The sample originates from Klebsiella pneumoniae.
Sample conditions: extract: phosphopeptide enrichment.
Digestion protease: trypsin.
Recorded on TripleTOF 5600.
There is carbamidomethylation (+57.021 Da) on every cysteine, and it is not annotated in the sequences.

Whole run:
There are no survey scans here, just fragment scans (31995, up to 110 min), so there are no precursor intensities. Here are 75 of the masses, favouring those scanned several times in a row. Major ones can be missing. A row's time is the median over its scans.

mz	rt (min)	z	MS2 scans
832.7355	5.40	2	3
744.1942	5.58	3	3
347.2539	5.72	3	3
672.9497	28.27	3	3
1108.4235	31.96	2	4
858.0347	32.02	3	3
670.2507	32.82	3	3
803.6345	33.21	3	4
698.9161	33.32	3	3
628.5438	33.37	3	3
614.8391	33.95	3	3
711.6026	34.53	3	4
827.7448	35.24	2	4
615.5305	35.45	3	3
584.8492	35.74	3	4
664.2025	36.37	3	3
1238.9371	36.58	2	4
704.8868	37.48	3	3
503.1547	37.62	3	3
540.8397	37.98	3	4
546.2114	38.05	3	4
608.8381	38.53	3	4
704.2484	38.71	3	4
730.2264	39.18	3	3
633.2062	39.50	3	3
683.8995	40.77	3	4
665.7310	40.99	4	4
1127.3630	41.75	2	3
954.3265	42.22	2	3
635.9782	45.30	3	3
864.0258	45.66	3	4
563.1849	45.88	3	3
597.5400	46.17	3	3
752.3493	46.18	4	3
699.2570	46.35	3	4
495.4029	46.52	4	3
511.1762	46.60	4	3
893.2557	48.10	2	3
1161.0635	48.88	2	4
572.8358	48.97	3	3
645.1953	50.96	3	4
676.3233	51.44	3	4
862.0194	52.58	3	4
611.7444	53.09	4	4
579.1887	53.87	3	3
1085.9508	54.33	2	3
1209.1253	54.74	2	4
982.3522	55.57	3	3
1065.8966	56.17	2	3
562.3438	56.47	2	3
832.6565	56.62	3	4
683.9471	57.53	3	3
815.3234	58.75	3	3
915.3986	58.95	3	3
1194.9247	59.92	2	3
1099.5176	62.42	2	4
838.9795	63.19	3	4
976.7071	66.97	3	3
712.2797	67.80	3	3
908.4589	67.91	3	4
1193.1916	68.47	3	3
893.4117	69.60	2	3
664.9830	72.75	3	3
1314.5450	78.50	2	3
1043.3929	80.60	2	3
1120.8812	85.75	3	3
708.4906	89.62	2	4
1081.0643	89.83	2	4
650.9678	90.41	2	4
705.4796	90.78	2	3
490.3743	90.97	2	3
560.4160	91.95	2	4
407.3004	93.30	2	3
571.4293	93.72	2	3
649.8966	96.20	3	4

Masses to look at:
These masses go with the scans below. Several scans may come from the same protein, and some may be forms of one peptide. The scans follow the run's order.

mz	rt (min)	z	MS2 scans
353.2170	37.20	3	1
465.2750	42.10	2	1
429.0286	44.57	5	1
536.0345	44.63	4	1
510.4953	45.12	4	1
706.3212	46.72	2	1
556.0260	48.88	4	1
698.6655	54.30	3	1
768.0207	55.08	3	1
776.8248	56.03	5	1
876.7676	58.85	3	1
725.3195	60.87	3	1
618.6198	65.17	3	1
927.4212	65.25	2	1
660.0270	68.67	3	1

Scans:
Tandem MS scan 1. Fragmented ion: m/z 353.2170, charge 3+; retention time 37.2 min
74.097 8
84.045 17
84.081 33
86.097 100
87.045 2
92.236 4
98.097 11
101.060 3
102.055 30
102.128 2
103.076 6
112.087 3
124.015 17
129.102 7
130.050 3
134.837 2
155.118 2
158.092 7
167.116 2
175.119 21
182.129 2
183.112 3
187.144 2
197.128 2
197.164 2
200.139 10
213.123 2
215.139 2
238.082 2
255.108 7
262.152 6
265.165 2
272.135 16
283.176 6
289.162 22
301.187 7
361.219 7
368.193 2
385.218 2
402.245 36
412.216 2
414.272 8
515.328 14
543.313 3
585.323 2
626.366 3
Call: KATIELLNR
Confidence in the match: 0.99
Not ruled out: none in contention
Protein: DNA protection during starvation protein (dps, A6T6Q6)
Ions assigned: 84.045 imm. E-H2O, 84.081 imm. K-NH3, 86.097 imm. L/I, 102.055 imm. E, 112.087 imm. R-NH3, 158.092 y1-NH3, 175.119 y1, 182.129 b2-H2O, 183.112 b2-NH3, 187.144 internal-TI-CO, 197.128 internal-TI-H2O, 200.139 b2, 215.139 internal-TI, 272.135 y2-NH3, 283.176 b3-H2O, 289.162 y2, 301.187 b3, 385.218 y3-NH3, 402.245 y3, 414.272 b4, 515.328 y4, 543.313 b5, 626.366 y5-H2O

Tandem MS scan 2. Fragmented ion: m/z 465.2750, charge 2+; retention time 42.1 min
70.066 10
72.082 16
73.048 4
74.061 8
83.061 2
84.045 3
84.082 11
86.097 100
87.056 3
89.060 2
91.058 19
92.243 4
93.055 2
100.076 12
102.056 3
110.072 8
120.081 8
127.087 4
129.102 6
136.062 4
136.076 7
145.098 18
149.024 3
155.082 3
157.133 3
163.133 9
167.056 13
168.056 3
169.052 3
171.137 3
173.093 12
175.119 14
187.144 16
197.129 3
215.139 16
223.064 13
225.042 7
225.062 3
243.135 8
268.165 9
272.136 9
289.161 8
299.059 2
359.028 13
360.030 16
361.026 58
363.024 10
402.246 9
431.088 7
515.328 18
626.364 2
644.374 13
Against scan 1, this peptide measures about 128.09 Da lighter. Shared peaks include that scan's y1, y2, y3 and y4. Moved by the same mass: that scan's b3 to 173.093 (b2 here).
Call: ATIELLNR
Confidence in the match: 0.99
Not ruled out: none in contention
Protein: DNA protection during starvation protein (dps, A6T6Q6)
Ions assigned: 74.061 imm. T, 84.045 imm. E-H2O, 86.097 imm. L/I, 87.056 imm. N, 102.056 imm. E, 145.098 a2, 155.082 b2-H2O, 173.093 b2, 175.119 y1, 268.165 b3-H2O, 272.136 y2-NH3, 289.161 y2, 402.246 y3, 515.328 y4, 626.364 y5-H2O, 644.374 y5

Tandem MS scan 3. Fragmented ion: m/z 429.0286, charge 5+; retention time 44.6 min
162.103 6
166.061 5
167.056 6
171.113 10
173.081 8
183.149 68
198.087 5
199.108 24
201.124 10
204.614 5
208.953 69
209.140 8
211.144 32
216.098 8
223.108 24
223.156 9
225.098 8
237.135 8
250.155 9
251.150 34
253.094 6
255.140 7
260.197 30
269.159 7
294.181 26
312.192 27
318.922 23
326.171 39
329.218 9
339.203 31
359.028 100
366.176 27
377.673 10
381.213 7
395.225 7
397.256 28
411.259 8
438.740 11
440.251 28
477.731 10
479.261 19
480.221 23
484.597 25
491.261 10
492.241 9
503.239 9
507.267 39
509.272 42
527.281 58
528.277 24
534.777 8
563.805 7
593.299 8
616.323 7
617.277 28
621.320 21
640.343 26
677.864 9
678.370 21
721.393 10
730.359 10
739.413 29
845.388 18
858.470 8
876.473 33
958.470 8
Call: TPLQSYPLDIHHVQDHLK
Confidence in the match: 0.99
Not ruled out: none in contention
Protein: DNA protection during starvation protein (dps, A6T6Q6)
Ions assigned: 171.113 a2, 199.108 b2, 260.197 y2, 294.181 b3-H2O, 312.192 b3, 326.171 internal-PLD, 339.203 internal-PLQ, 366.176 internal-DIH, 397.256 y3, 438.740 y7(2+), 440.251 b4, 479.261 internal-LDIH, 480.221 internal-HVQD, 484.597 y12(3+), 503.239 internal-DIHH, 507.267 y8(2+), 509.272 b5-H2O, 527.281 b5, 563.805 y9(2+), 621.320 y10(2+), 640.343 y5, 677.864 y11(2+), 721.393 y6-H2O, 739.413 y6, 876.473 y7

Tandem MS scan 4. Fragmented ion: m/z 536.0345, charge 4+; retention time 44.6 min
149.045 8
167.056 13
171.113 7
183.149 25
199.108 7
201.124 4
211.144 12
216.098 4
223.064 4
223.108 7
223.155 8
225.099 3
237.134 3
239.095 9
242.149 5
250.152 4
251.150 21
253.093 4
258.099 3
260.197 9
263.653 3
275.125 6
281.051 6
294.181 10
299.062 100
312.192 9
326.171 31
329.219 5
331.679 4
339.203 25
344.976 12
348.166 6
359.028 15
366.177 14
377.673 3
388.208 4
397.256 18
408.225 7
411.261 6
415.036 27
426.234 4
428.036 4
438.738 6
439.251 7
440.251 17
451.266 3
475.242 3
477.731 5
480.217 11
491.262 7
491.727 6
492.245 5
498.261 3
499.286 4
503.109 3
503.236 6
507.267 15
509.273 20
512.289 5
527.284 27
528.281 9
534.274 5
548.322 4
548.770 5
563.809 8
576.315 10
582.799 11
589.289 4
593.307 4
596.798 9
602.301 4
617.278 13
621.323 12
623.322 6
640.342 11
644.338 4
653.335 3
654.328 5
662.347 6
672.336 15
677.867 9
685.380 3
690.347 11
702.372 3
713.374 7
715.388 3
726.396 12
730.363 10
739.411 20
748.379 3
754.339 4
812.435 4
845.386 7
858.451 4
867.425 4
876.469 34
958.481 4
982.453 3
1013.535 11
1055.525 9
Same neutral mass as scan 3, at another charge and at about the same time. The peaks in common include that scan's y5, y6, y7, y7(2+), y8(2+), y9(2+), y10(2+) and y11(2+).
Call: TPLQSYPLDIHHVQDHLK
Confidence in the match: 0.99
Not ruled out: none in contention
Protein: DNA protection during starvation protein (dps, A6T6Q6)
Ions assigned: 171.113 a2, 199.108 b2, 260.197 y2, 294.181 b3-H2O, 312.192 b3, 326.171 internal-PLD, 339.203 internal-PLQ, 366.177 internal-DIH, 388.208 internal-IHH, 397.256 y3, 426.234 internal-PLQS, 438.738 y7(2+), 440.251 b4, 480.217 internal-HVQD, 492.245 internal-LQSY, 498.261 y8-H2O(2+), 499.286 a5, 503.236 internal-DIHH, 507.267 y8(2+), 509.273 b5-H2O, 512.289 y4, 527.284 b5, 563.809 y9(2+), 576.315 internal-PLDIH, 621.323 y10(2+), 623.322 y5-NH3, 640.342 y5, 662.347 a6, 672.336 b6-H2O, 677.867 y11(2+), 690.347 b6, 713.374 internal-PLDIHH, 726.396 y12(2+), 739.411 y6, 876.469 y7, 1013.535 y8

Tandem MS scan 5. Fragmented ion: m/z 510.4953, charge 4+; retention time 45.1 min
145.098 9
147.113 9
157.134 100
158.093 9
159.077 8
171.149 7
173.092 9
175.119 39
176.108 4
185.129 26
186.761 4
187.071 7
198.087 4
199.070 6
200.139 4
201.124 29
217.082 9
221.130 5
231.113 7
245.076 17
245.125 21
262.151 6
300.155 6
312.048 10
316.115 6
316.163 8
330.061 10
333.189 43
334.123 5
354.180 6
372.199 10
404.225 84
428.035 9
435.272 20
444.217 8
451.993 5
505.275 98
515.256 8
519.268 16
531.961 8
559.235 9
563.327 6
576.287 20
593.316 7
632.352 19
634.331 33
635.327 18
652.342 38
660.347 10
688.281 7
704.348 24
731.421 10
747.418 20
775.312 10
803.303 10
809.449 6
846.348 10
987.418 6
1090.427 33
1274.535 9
Call: AIDEAKDEDTADIFTAASR
Confidence in the match: 0.99
Not ruled out: none in contention
Protein: DNA protection during starvation protein (dps, A6T6Q6)
Ions assigned: 145.098 internal-TA-CO, 157.134 a2, 158.093 y1-NH3, 159.077 internal-AS, 173.092 internal-TA, 175.119 y1, 185.129 b2, 187.071 internal-AD, 199.070 internal-DT-H2O, 200.139 internal-AK, 217.082 internal-DT, 245.076 internal-DE, 245.125 y2-NH3, 262.151 y2, 300.155 b3, 316.115 internal-DEA, 316.163 y3-NH3, 333.189 y3, 404.225 y4, 505.275 y5, 634.331 y6-H2O, 652.342 y6, 747.418 y7-H2O, 987.418 b9, 1274.535 b12

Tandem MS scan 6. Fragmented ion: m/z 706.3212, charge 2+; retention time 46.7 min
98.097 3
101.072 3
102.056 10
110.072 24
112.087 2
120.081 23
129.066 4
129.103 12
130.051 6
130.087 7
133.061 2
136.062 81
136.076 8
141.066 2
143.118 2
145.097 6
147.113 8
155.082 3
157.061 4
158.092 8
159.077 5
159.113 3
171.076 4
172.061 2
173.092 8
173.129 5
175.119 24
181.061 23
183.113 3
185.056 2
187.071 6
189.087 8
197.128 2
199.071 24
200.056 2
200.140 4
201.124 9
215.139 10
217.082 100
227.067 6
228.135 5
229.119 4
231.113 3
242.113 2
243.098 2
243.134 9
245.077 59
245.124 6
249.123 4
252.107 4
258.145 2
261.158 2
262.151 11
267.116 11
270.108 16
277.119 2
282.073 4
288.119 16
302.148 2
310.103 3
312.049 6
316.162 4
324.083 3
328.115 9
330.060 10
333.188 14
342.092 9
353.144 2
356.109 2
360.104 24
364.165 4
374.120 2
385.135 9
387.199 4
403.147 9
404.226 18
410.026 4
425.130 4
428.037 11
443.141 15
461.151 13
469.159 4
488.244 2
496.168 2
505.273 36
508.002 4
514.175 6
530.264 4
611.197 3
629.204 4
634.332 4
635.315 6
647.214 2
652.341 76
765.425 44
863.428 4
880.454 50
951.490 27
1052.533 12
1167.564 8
Relative to scan 5, the neutral mass is about 627.32 Da lighter. Recurring here: scan 5's y1, y2, y3, y4, y5 and y6. Shifted by that mass: that scan's b9 to 360.104 (b3 here), b12 to 647.214 (b6 here).
Call: DEDTADIFTAASR
Confidence in the match: 0.99
Not ruled out: none in contention
Protein: DNA protection during starvation protein (dps, A6T6Q6)
Ions assigned: 102.056 imm. E, 112.087 imm. R-NH3, 120.081 imm. F, 141.066 internal-AS-H2O, 145.097 internal-TA-CO, 155.082 internal-TA-H2O, 158.092 y1-NH3, 159.077 internal-AS, 173.092 internal-TA, 175.119 y1, 187.071 internal-AD, 201.124 internal-DI-CO, 217.082 a2, 227.067 b2-H2O, 229.119 internal-DI, 231.113 internal-FT-H2O, 245.077 b2, 245.124 y2-NH3, 249.123 internal-FT, 261.158 internal-IF, 262.151 y2, 270.108 internal-DTA-H2O, 288.119 internal-DTA, 316.162 y3-NH3, 333.188 y3, 342.092 b3-H2O, 360.104 b3, 387.199 y4-NH3, 403.147 internal-DTAD, 404.226 y4, 443.141 b4-H2O, 461.151 b4, 488.244 y5-NH3, 505.273 y5, 514.175 b5-H2O, 629.204 b6-H2O, 634.332 y6-H2O, 635.315 y6-NH3, 647.214 b6, 652.341 y6, 765.425 y7, 863.428 y8-NH3, 880.454 y8, 951.490 y9, 1052.533 y10, 1167.564 y11

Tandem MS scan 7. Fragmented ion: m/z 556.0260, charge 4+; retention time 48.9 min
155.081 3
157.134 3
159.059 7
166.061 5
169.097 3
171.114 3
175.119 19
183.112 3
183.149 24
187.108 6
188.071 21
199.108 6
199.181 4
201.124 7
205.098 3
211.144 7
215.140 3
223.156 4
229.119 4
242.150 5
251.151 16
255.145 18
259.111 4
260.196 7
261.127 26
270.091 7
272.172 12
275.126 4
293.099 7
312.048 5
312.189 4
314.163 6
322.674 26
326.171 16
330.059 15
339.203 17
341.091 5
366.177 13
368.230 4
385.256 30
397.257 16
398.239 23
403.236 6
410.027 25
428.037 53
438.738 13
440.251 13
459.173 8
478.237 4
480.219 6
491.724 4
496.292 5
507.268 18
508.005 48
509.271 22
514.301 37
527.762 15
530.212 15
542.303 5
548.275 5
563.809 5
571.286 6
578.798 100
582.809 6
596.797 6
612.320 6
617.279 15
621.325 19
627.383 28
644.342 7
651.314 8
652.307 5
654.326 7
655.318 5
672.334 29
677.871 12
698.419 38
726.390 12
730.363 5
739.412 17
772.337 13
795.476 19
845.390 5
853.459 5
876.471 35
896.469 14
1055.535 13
Against scan 4, the neutral mass is about 79.97 Da heavier. The peaks in common include that scan's y6, y7, y7(2+), y8(2+), y9(2+), y10(2+), y11(2+) and y12(2+).
Call: TPLQS[Phospho]YPLDIHHVQDHLK
Confidence in the match: 0.85
Not ruled out: TPLQSY[Phospho]PLDIHHVQDHLK (prob. 0.15)
Too few site-determining ions to place the modification firmly.
Protein: DNA protection during starvation protein (dps, A6T6Q6)
Ions assigned, taking the likeliest candidate: 171.114 a2, 199.108 b2, 260.196 y2, 312.189 b3, 326.171 internal-PLD, 339.203 internal-PLQ, 366.177 internal-DIH, 397.257 y3, 438.738 y7(2+), 440.251 b4, 480.219 internal-HVQD, 507.268 y8(2+), 509.271 b5-H3PO4, 563.809 y9(2+), 612.320 y10-H2O(2+), 621.325 y10(2+), 672.334 b6-H3PO4, 677.871 y11(2+), 726.390 y12(2+), 739.412 y6, 876.471 y7

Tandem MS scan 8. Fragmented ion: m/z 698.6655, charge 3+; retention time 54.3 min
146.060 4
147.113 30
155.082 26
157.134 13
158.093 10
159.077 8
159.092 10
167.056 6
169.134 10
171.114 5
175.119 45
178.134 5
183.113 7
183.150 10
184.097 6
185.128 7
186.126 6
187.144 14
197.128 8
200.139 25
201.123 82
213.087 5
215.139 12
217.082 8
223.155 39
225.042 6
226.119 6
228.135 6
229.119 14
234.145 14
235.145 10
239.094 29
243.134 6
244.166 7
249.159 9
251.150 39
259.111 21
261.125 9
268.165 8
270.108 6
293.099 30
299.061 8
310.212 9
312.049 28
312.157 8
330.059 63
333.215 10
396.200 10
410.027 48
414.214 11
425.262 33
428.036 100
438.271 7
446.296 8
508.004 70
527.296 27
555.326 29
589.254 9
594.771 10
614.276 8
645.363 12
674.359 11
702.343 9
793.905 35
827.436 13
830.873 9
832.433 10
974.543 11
Call: HIYLFCS[Phospho]AGMSTSLLVSK
Confidence in the match: 0.45
Not ruled out: HIYLFCSAGMST[Phospho]SLLVSK (prob. 0.20); HIYLFCSAGMS[Phospho]TSLLVSK (prob. 0.15); HIYLFCSAGMSTS[Phospho]LLVSK (prob. 0.05)
Too few site-determining ions to place the modification firmly.
Protein: PTS system N,N'-diacetylchitobiose-specific EIIB component (IE978_22435, A0A927E0G4)
Ions assigned, taking the likeliest candidate: 147.113 y1, 215.139 y4-NH3(2+), 223.155 a2, 234.145 y2, 251.150 b2, 333.215 y3, 396.200 b3-H2O, 414.214 b3, 446.296 y4, 527.296 b4, 674.359 b5

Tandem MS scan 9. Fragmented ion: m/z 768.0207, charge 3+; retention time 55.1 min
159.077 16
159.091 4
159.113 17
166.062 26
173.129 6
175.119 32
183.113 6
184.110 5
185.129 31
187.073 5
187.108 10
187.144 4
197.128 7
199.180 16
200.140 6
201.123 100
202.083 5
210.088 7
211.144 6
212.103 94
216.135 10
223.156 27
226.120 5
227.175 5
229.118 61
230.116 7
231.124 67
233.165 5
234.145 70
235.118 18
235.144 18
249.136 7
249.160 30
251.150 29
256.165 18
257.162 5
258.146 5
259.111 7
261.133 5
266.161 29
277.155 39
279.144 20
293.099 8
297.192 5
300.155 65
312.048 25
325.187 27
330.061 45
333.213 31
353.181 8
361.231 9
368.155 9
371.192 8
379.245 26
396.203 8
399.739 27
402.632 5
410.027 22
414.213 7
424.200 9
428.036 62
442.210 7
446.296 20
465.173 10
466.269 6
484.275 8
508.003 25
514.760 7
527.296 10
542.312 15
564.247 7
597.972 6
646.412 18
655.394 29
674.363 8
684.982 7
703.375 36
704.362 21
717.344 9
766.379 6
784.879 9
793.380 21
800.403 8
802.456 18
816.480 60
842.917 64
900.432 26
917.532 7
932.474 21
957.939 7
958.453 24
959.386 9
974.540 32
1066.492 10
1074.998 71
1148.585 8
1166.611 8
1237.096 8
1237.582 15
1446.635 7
Call: KHIYLFCS[Phospho]AGMS[Phospho]TSLLVSK
Confidence in the match: 0.70
Not ruled out: KHIYLFCS[Phospho]AGMST[Phospho]SLLVSK (prob. 0.30)
Too few site-determining ions to place the modification firmly.
Protein: PTS system N,N'-diacetylchitobiose-specific EIIB component (IE978_22435, A0A927E0G4)
Ions assigned, taking the likeliest candidate: 216.135 y2-H2O, 234.145 y2, 249.136 b2-NH3, 266.161 b2, 333.213 y3, 361.231 b3-H2O, 379.245 b3, 446.296 y4, 542.312 b4, 646.412 y6, 655.394 b5, 802.456 b6, 816.480 y8-H3PO4

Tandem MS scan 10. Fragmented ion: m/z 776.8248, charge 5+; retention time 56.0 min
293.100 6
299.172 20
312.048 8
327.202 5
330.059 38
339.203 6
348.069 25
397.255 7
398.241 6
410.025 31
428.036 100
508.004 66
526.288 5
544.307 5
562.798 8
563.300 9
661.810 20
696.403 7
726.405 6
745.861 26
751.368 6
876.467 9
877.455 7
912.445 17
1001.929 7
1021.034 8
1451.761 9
Call: AVQLGGVALGTTQVINSKTPLQSYPLDIHHVQDHLK with an M+2 precursor
Confidence in the match: 0.40
Not ruled out: AVQLGGVALGTTQVIN[Deamidated]SKTPLQSYPLDIHHVQDHLK with an M+1 precursor (prob. 0.05); AVQLGGVALGTTQVINSKTPLQ[Deamidated]SYPLDIHHVQDHLK with an M+1 precursor (prob. 0.05); other (prob. 0.50)
The extra dalton could be deamidation or an isotope peak.
Protein: DNA protection during starvation protein (dps, A6T6Q6), if the peptide is right
Ions assigned, taking the likeliest candidate: 299.172 b3, 397.255 y3, 526.288 b6, 696.403 b8, 876.467 y7, 1451.761 y12

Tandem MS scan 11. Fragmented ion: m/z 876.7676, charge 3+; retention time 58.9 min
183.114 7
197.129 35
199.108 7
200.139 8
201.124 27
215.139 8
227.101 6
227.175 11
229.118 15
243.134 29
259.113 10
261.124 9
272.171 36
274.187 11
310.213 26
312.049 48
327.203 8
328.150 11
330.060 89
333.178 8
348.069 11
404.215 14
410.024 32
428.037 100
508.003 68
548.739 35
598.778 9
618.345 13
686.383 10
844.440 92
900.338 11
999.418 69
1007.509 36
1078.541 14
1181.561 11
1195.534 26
Call: AQAEKY[Phospho]EVPVIIEAYPETLAGEK
Confidence in the match: 0.90
Not ruled out: none in contention
Protein: PTS system N,N'-diacetylchitobiose-specific EIIB component (IE978_22435, A0A927E0G4)
Ions assigned: 310.213 internal-PVI, 328.150 internal-PET, 333.178 y3, 404.215 y4, 548.739 b9(2+), 618.345 y6, 844.440 y8, 999.418 b8, 1007.509 y9, 1078.541 y10, 1195.534 b10

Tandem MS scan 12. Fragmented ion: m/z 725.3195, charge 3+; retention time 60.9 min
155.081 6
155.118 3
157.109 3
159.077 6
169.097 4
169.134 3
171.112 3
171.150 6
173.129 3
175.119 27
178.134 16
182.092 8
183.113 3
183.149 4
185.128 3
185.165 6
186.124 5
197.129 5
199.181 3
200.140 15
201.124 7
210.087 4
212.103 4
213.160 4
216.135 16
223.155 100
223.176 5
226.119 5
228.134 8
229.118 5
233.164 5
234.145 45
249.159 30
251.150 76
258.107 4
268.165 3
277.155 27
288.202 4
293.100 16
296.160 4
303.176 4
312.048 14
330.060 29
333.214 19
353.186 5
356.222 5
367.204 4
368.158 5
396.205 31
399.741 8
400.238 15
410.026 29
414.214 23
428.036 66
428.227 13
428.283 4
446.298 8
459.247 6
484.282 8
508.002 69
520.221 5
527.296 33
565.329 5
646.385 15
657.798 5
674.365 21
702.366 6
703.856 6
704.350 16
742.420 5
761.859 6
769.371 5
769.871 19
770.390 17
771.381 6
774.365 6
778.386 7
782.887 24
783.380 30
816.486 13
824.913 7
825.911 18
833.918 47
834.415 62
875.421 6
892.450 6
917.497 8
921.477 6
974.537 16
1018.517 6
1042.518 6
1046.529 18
Call: HIYLFCS[Phospho]AGMS[Phospho]TSLLVSK
Confidence in the match: 0.50
Not ruled out: HIYLFCS[Phospho]AGMST[Phospho]SLLVSK (prob. 0.30); HIYLFCS[Phospho]AGMSTS[Phospho]LLVSK (prob. 0.10)
Too few site-determining ions to place the modification firmly.
Protein: PTS system N,N'-diacetylchitobiose-specific EIIB component (IE978_22435, A0A927E0G4)
Ions assigned, taking the likeliest candidate: 216.135 y2-H2O, 223.155 a2, 234.145 y2, 251.150 b2, 333.214 y3, 396.205 b3-H2O, 414.214 b3, 428.283 y4-H2O, 446.298 y4, 527.296 b4, 674.365 b5, 816.486 y8-H3PO4

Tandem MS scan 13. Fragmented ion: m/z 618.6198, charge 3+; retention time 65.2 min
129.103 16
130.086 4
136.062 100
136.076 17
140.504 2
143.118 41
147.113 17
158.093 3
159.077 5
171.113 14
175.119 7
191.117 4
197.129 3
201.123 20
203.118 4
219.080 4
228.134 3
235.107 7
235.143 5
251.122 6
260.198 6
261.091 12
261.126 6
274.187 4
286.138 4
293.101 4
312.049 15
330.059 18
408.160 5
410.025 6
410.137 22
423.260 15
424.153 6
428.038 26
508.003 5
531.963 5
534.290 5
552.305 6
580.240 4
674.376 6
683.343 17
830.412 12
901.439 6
Call: AVDFM[Oxidation]ASSQAFMEYLK
Confidence in the match: 0.99
Not ruled out: none in contention
Protein: Cytoplasmic protein (KPZU09_55000, A0A919HW30)
Ions assigned: 129.103 y1-H2O, 130.086 y1-NH3, 136.076 imm. Y, 143.118 a2, 147.113 y1, 171.113 b2, 260.198 y2, 286.138 b3, 408.160 internal-FME, 410.137 internal-DFM[Oxidation], 423.260 y3, 424.153 internal-MEY, 534.290 y4-H2O, 552.305 y4, 580.240 b5, 683.343 y5, 830.412 y6, 901.439 y7

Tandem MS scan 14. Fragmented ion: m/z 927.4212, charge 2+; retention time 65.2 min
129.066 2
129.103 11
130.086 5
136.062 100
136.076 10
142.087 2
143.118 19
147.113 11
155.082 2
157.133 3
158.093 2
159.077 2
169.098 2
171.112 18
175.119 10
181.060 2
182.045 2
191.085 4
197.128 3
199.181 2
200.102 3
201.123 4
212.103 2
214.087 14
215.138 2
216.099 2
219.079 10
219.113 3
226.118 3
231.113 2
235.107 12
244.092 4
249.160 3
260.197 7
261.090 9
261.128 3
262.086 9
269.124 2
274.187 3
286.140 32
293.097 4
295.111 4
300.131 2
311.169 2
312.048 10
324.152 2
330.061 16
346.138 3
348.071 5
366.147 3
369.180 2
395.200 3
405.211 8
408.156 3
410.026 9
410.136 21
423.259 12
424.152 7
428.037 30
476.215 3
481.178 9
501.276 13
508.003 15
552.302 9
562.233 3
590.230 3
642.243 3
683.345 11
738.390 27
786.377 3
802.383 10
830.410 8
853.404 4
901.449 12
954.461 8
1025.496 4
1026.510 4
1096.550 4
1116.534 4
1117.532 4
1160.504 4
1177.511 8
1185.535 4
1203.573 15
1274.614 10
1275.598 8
The same neutral mass as scan 13, at another charge and at about the same time. Recurring here: that scan's b3, y1, y2, y3, y4, y5, y6 and y7.
Call: AVDFM[Oxidation]ASSQAFMEYLK
Confidence in the match: 0.90
Not ruled out: none in contention
Protein: Cytoplasmic protein (KPZU09_55000, A0A919HW30)
Ions assigned: 129.103 y1-H2O, 130.086 y1-NH3, 136.076 imm. Y, 143.118 a2, 147.113 y1, 171.112 b2, 260.197 y2, 286.140 b3, 366.147 internal-FM[Oxidation]A, 408.156 internal-FME, 410.136 internal-DFM[Oxidation], 423.259 y3, 424.152 internal-MEY, 481.178 internal-DFM[Oxidation]A, 552.302 y4, 562.233 b5-H2O, 683.345 y5, 830.410 y6, 901.449 y7, 1116.534 y9, 1117.532 y9 iso1, 1203.573 y10, 1274.614 y11

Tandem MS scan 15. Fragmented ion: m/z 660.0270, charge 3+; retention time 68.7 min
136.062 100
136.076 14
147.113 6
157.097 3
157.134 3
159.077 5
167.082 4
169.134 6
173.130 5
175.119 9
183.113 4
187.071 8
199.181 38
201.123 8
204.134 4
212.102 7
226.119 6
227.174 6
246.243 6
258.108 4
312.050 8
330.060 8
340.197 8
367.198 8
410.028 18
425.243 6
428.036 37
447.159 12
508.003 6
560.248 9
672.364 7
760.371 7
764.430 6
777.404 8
Call: LLPNKPVEVIDSLLY[Phospho]GK
Confidence in the match: 0.75
Not ruled out: LLPNKPVEVIDS[Phospho]LLYGK (prob. 0.10)
Too few site-determining ions to place the modification firmly.
Protein: PTS system N,N'-diacetylchitobiose-specific EIIB component (IE978_22435, A0A927E0G4)
Ions assigned, taking the likeliest candidate: 136.076 imm. Y, 147.113 y1, 199.181 a2, 204.134 y2, 227.174 b2, 340.197 internal-PNK, 447.159 y3, 560.248 y4, 760.371 y6

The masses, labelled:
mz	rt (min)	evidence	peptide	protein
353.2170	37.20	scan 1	KATIELLNR	dps
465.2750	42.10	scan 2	ATIELLNR	dps
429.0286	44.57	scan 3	TPLQSYPLDIHHVQDHLK	dps
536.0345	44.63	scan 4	TPLQSYPLDIHHVQDHLK	dps
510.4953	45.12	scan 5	AIDEAKDEDTADIFTAASR	dps
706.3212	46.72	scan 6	DEDTADIFTAASR	dps
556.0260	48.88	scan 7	TPLQS[Phospho]YPLDIHHVQDHLK (site uncertain)	dps
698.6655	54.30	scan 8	HIYLFCS[Phospho]AGMSTSLLVSK (site uncertain)	PTS system N,N'-diacetylchitobiose-specific EIIB component (A0A927E0G4)
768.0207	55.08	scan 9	KHIYLFCS[Phospho]AGMS[Phospho]TSLLVSK (site uncertain)	PTS system N,N'-diacetylchitobiose-specific EIIB component (A0A927E0G4)
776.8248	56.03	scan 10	AVQLGGVALGTTQVINSKTPLQSYPLDIHHVQDHLK with an M+2 precursor (only a guess)	dps, if the peptide is right
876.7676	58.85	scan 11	AQAEKY[Phospho]EVPVIIEAYPETLAGEK	PTS system N,N'-diacetylchitobiose-specific EIIB component (A0A927E0G4)
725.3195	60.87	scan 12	HIYLFCS[Phospho]AGMS[Phospho]TSLLVSK (site uncertain)	PTS system N,N'-diacetylchitobiose-specific EIIB component (A0A927E0G4)
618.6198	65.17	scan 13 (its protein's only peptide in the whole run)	AVDFM[Oxidation]ASSQAFMEYLK	Cytoplasmic protein (A0A919HW30) (rests on one peptide)
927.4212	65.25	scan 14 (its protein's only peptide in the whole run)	AVDFM[Oxidation]ASSQAFMEYLK	Cytoplasmic protein (A0A919HW30) (rests on one peptide)
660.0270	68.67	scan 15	LLPNKPVEVIDSLLY[Phospho]GK (site uncertain)	PTS system N,N'-diacetylchitobiose-specific EIIB component (A0A927E0G4)

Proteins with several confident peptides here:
- Scans 1, 2, 3, 4, 5, 6 and 7: 5 peptides of DNA protection during starvation protein (dps, A6T6Q6). These scans cover residues 27-35, 102-119 and 135-153 of its 167 residues. Scan 10 may belong here too.
- Scans 8, 9, 11, 12 and 15: 4 peptides of PTS system N,N'-diacetylchitobiose-specific EIIB component (IE978_22435, A0A927E0G4). These scans cover residues 4-22, 25-47 and 70-86 of its 121 residues.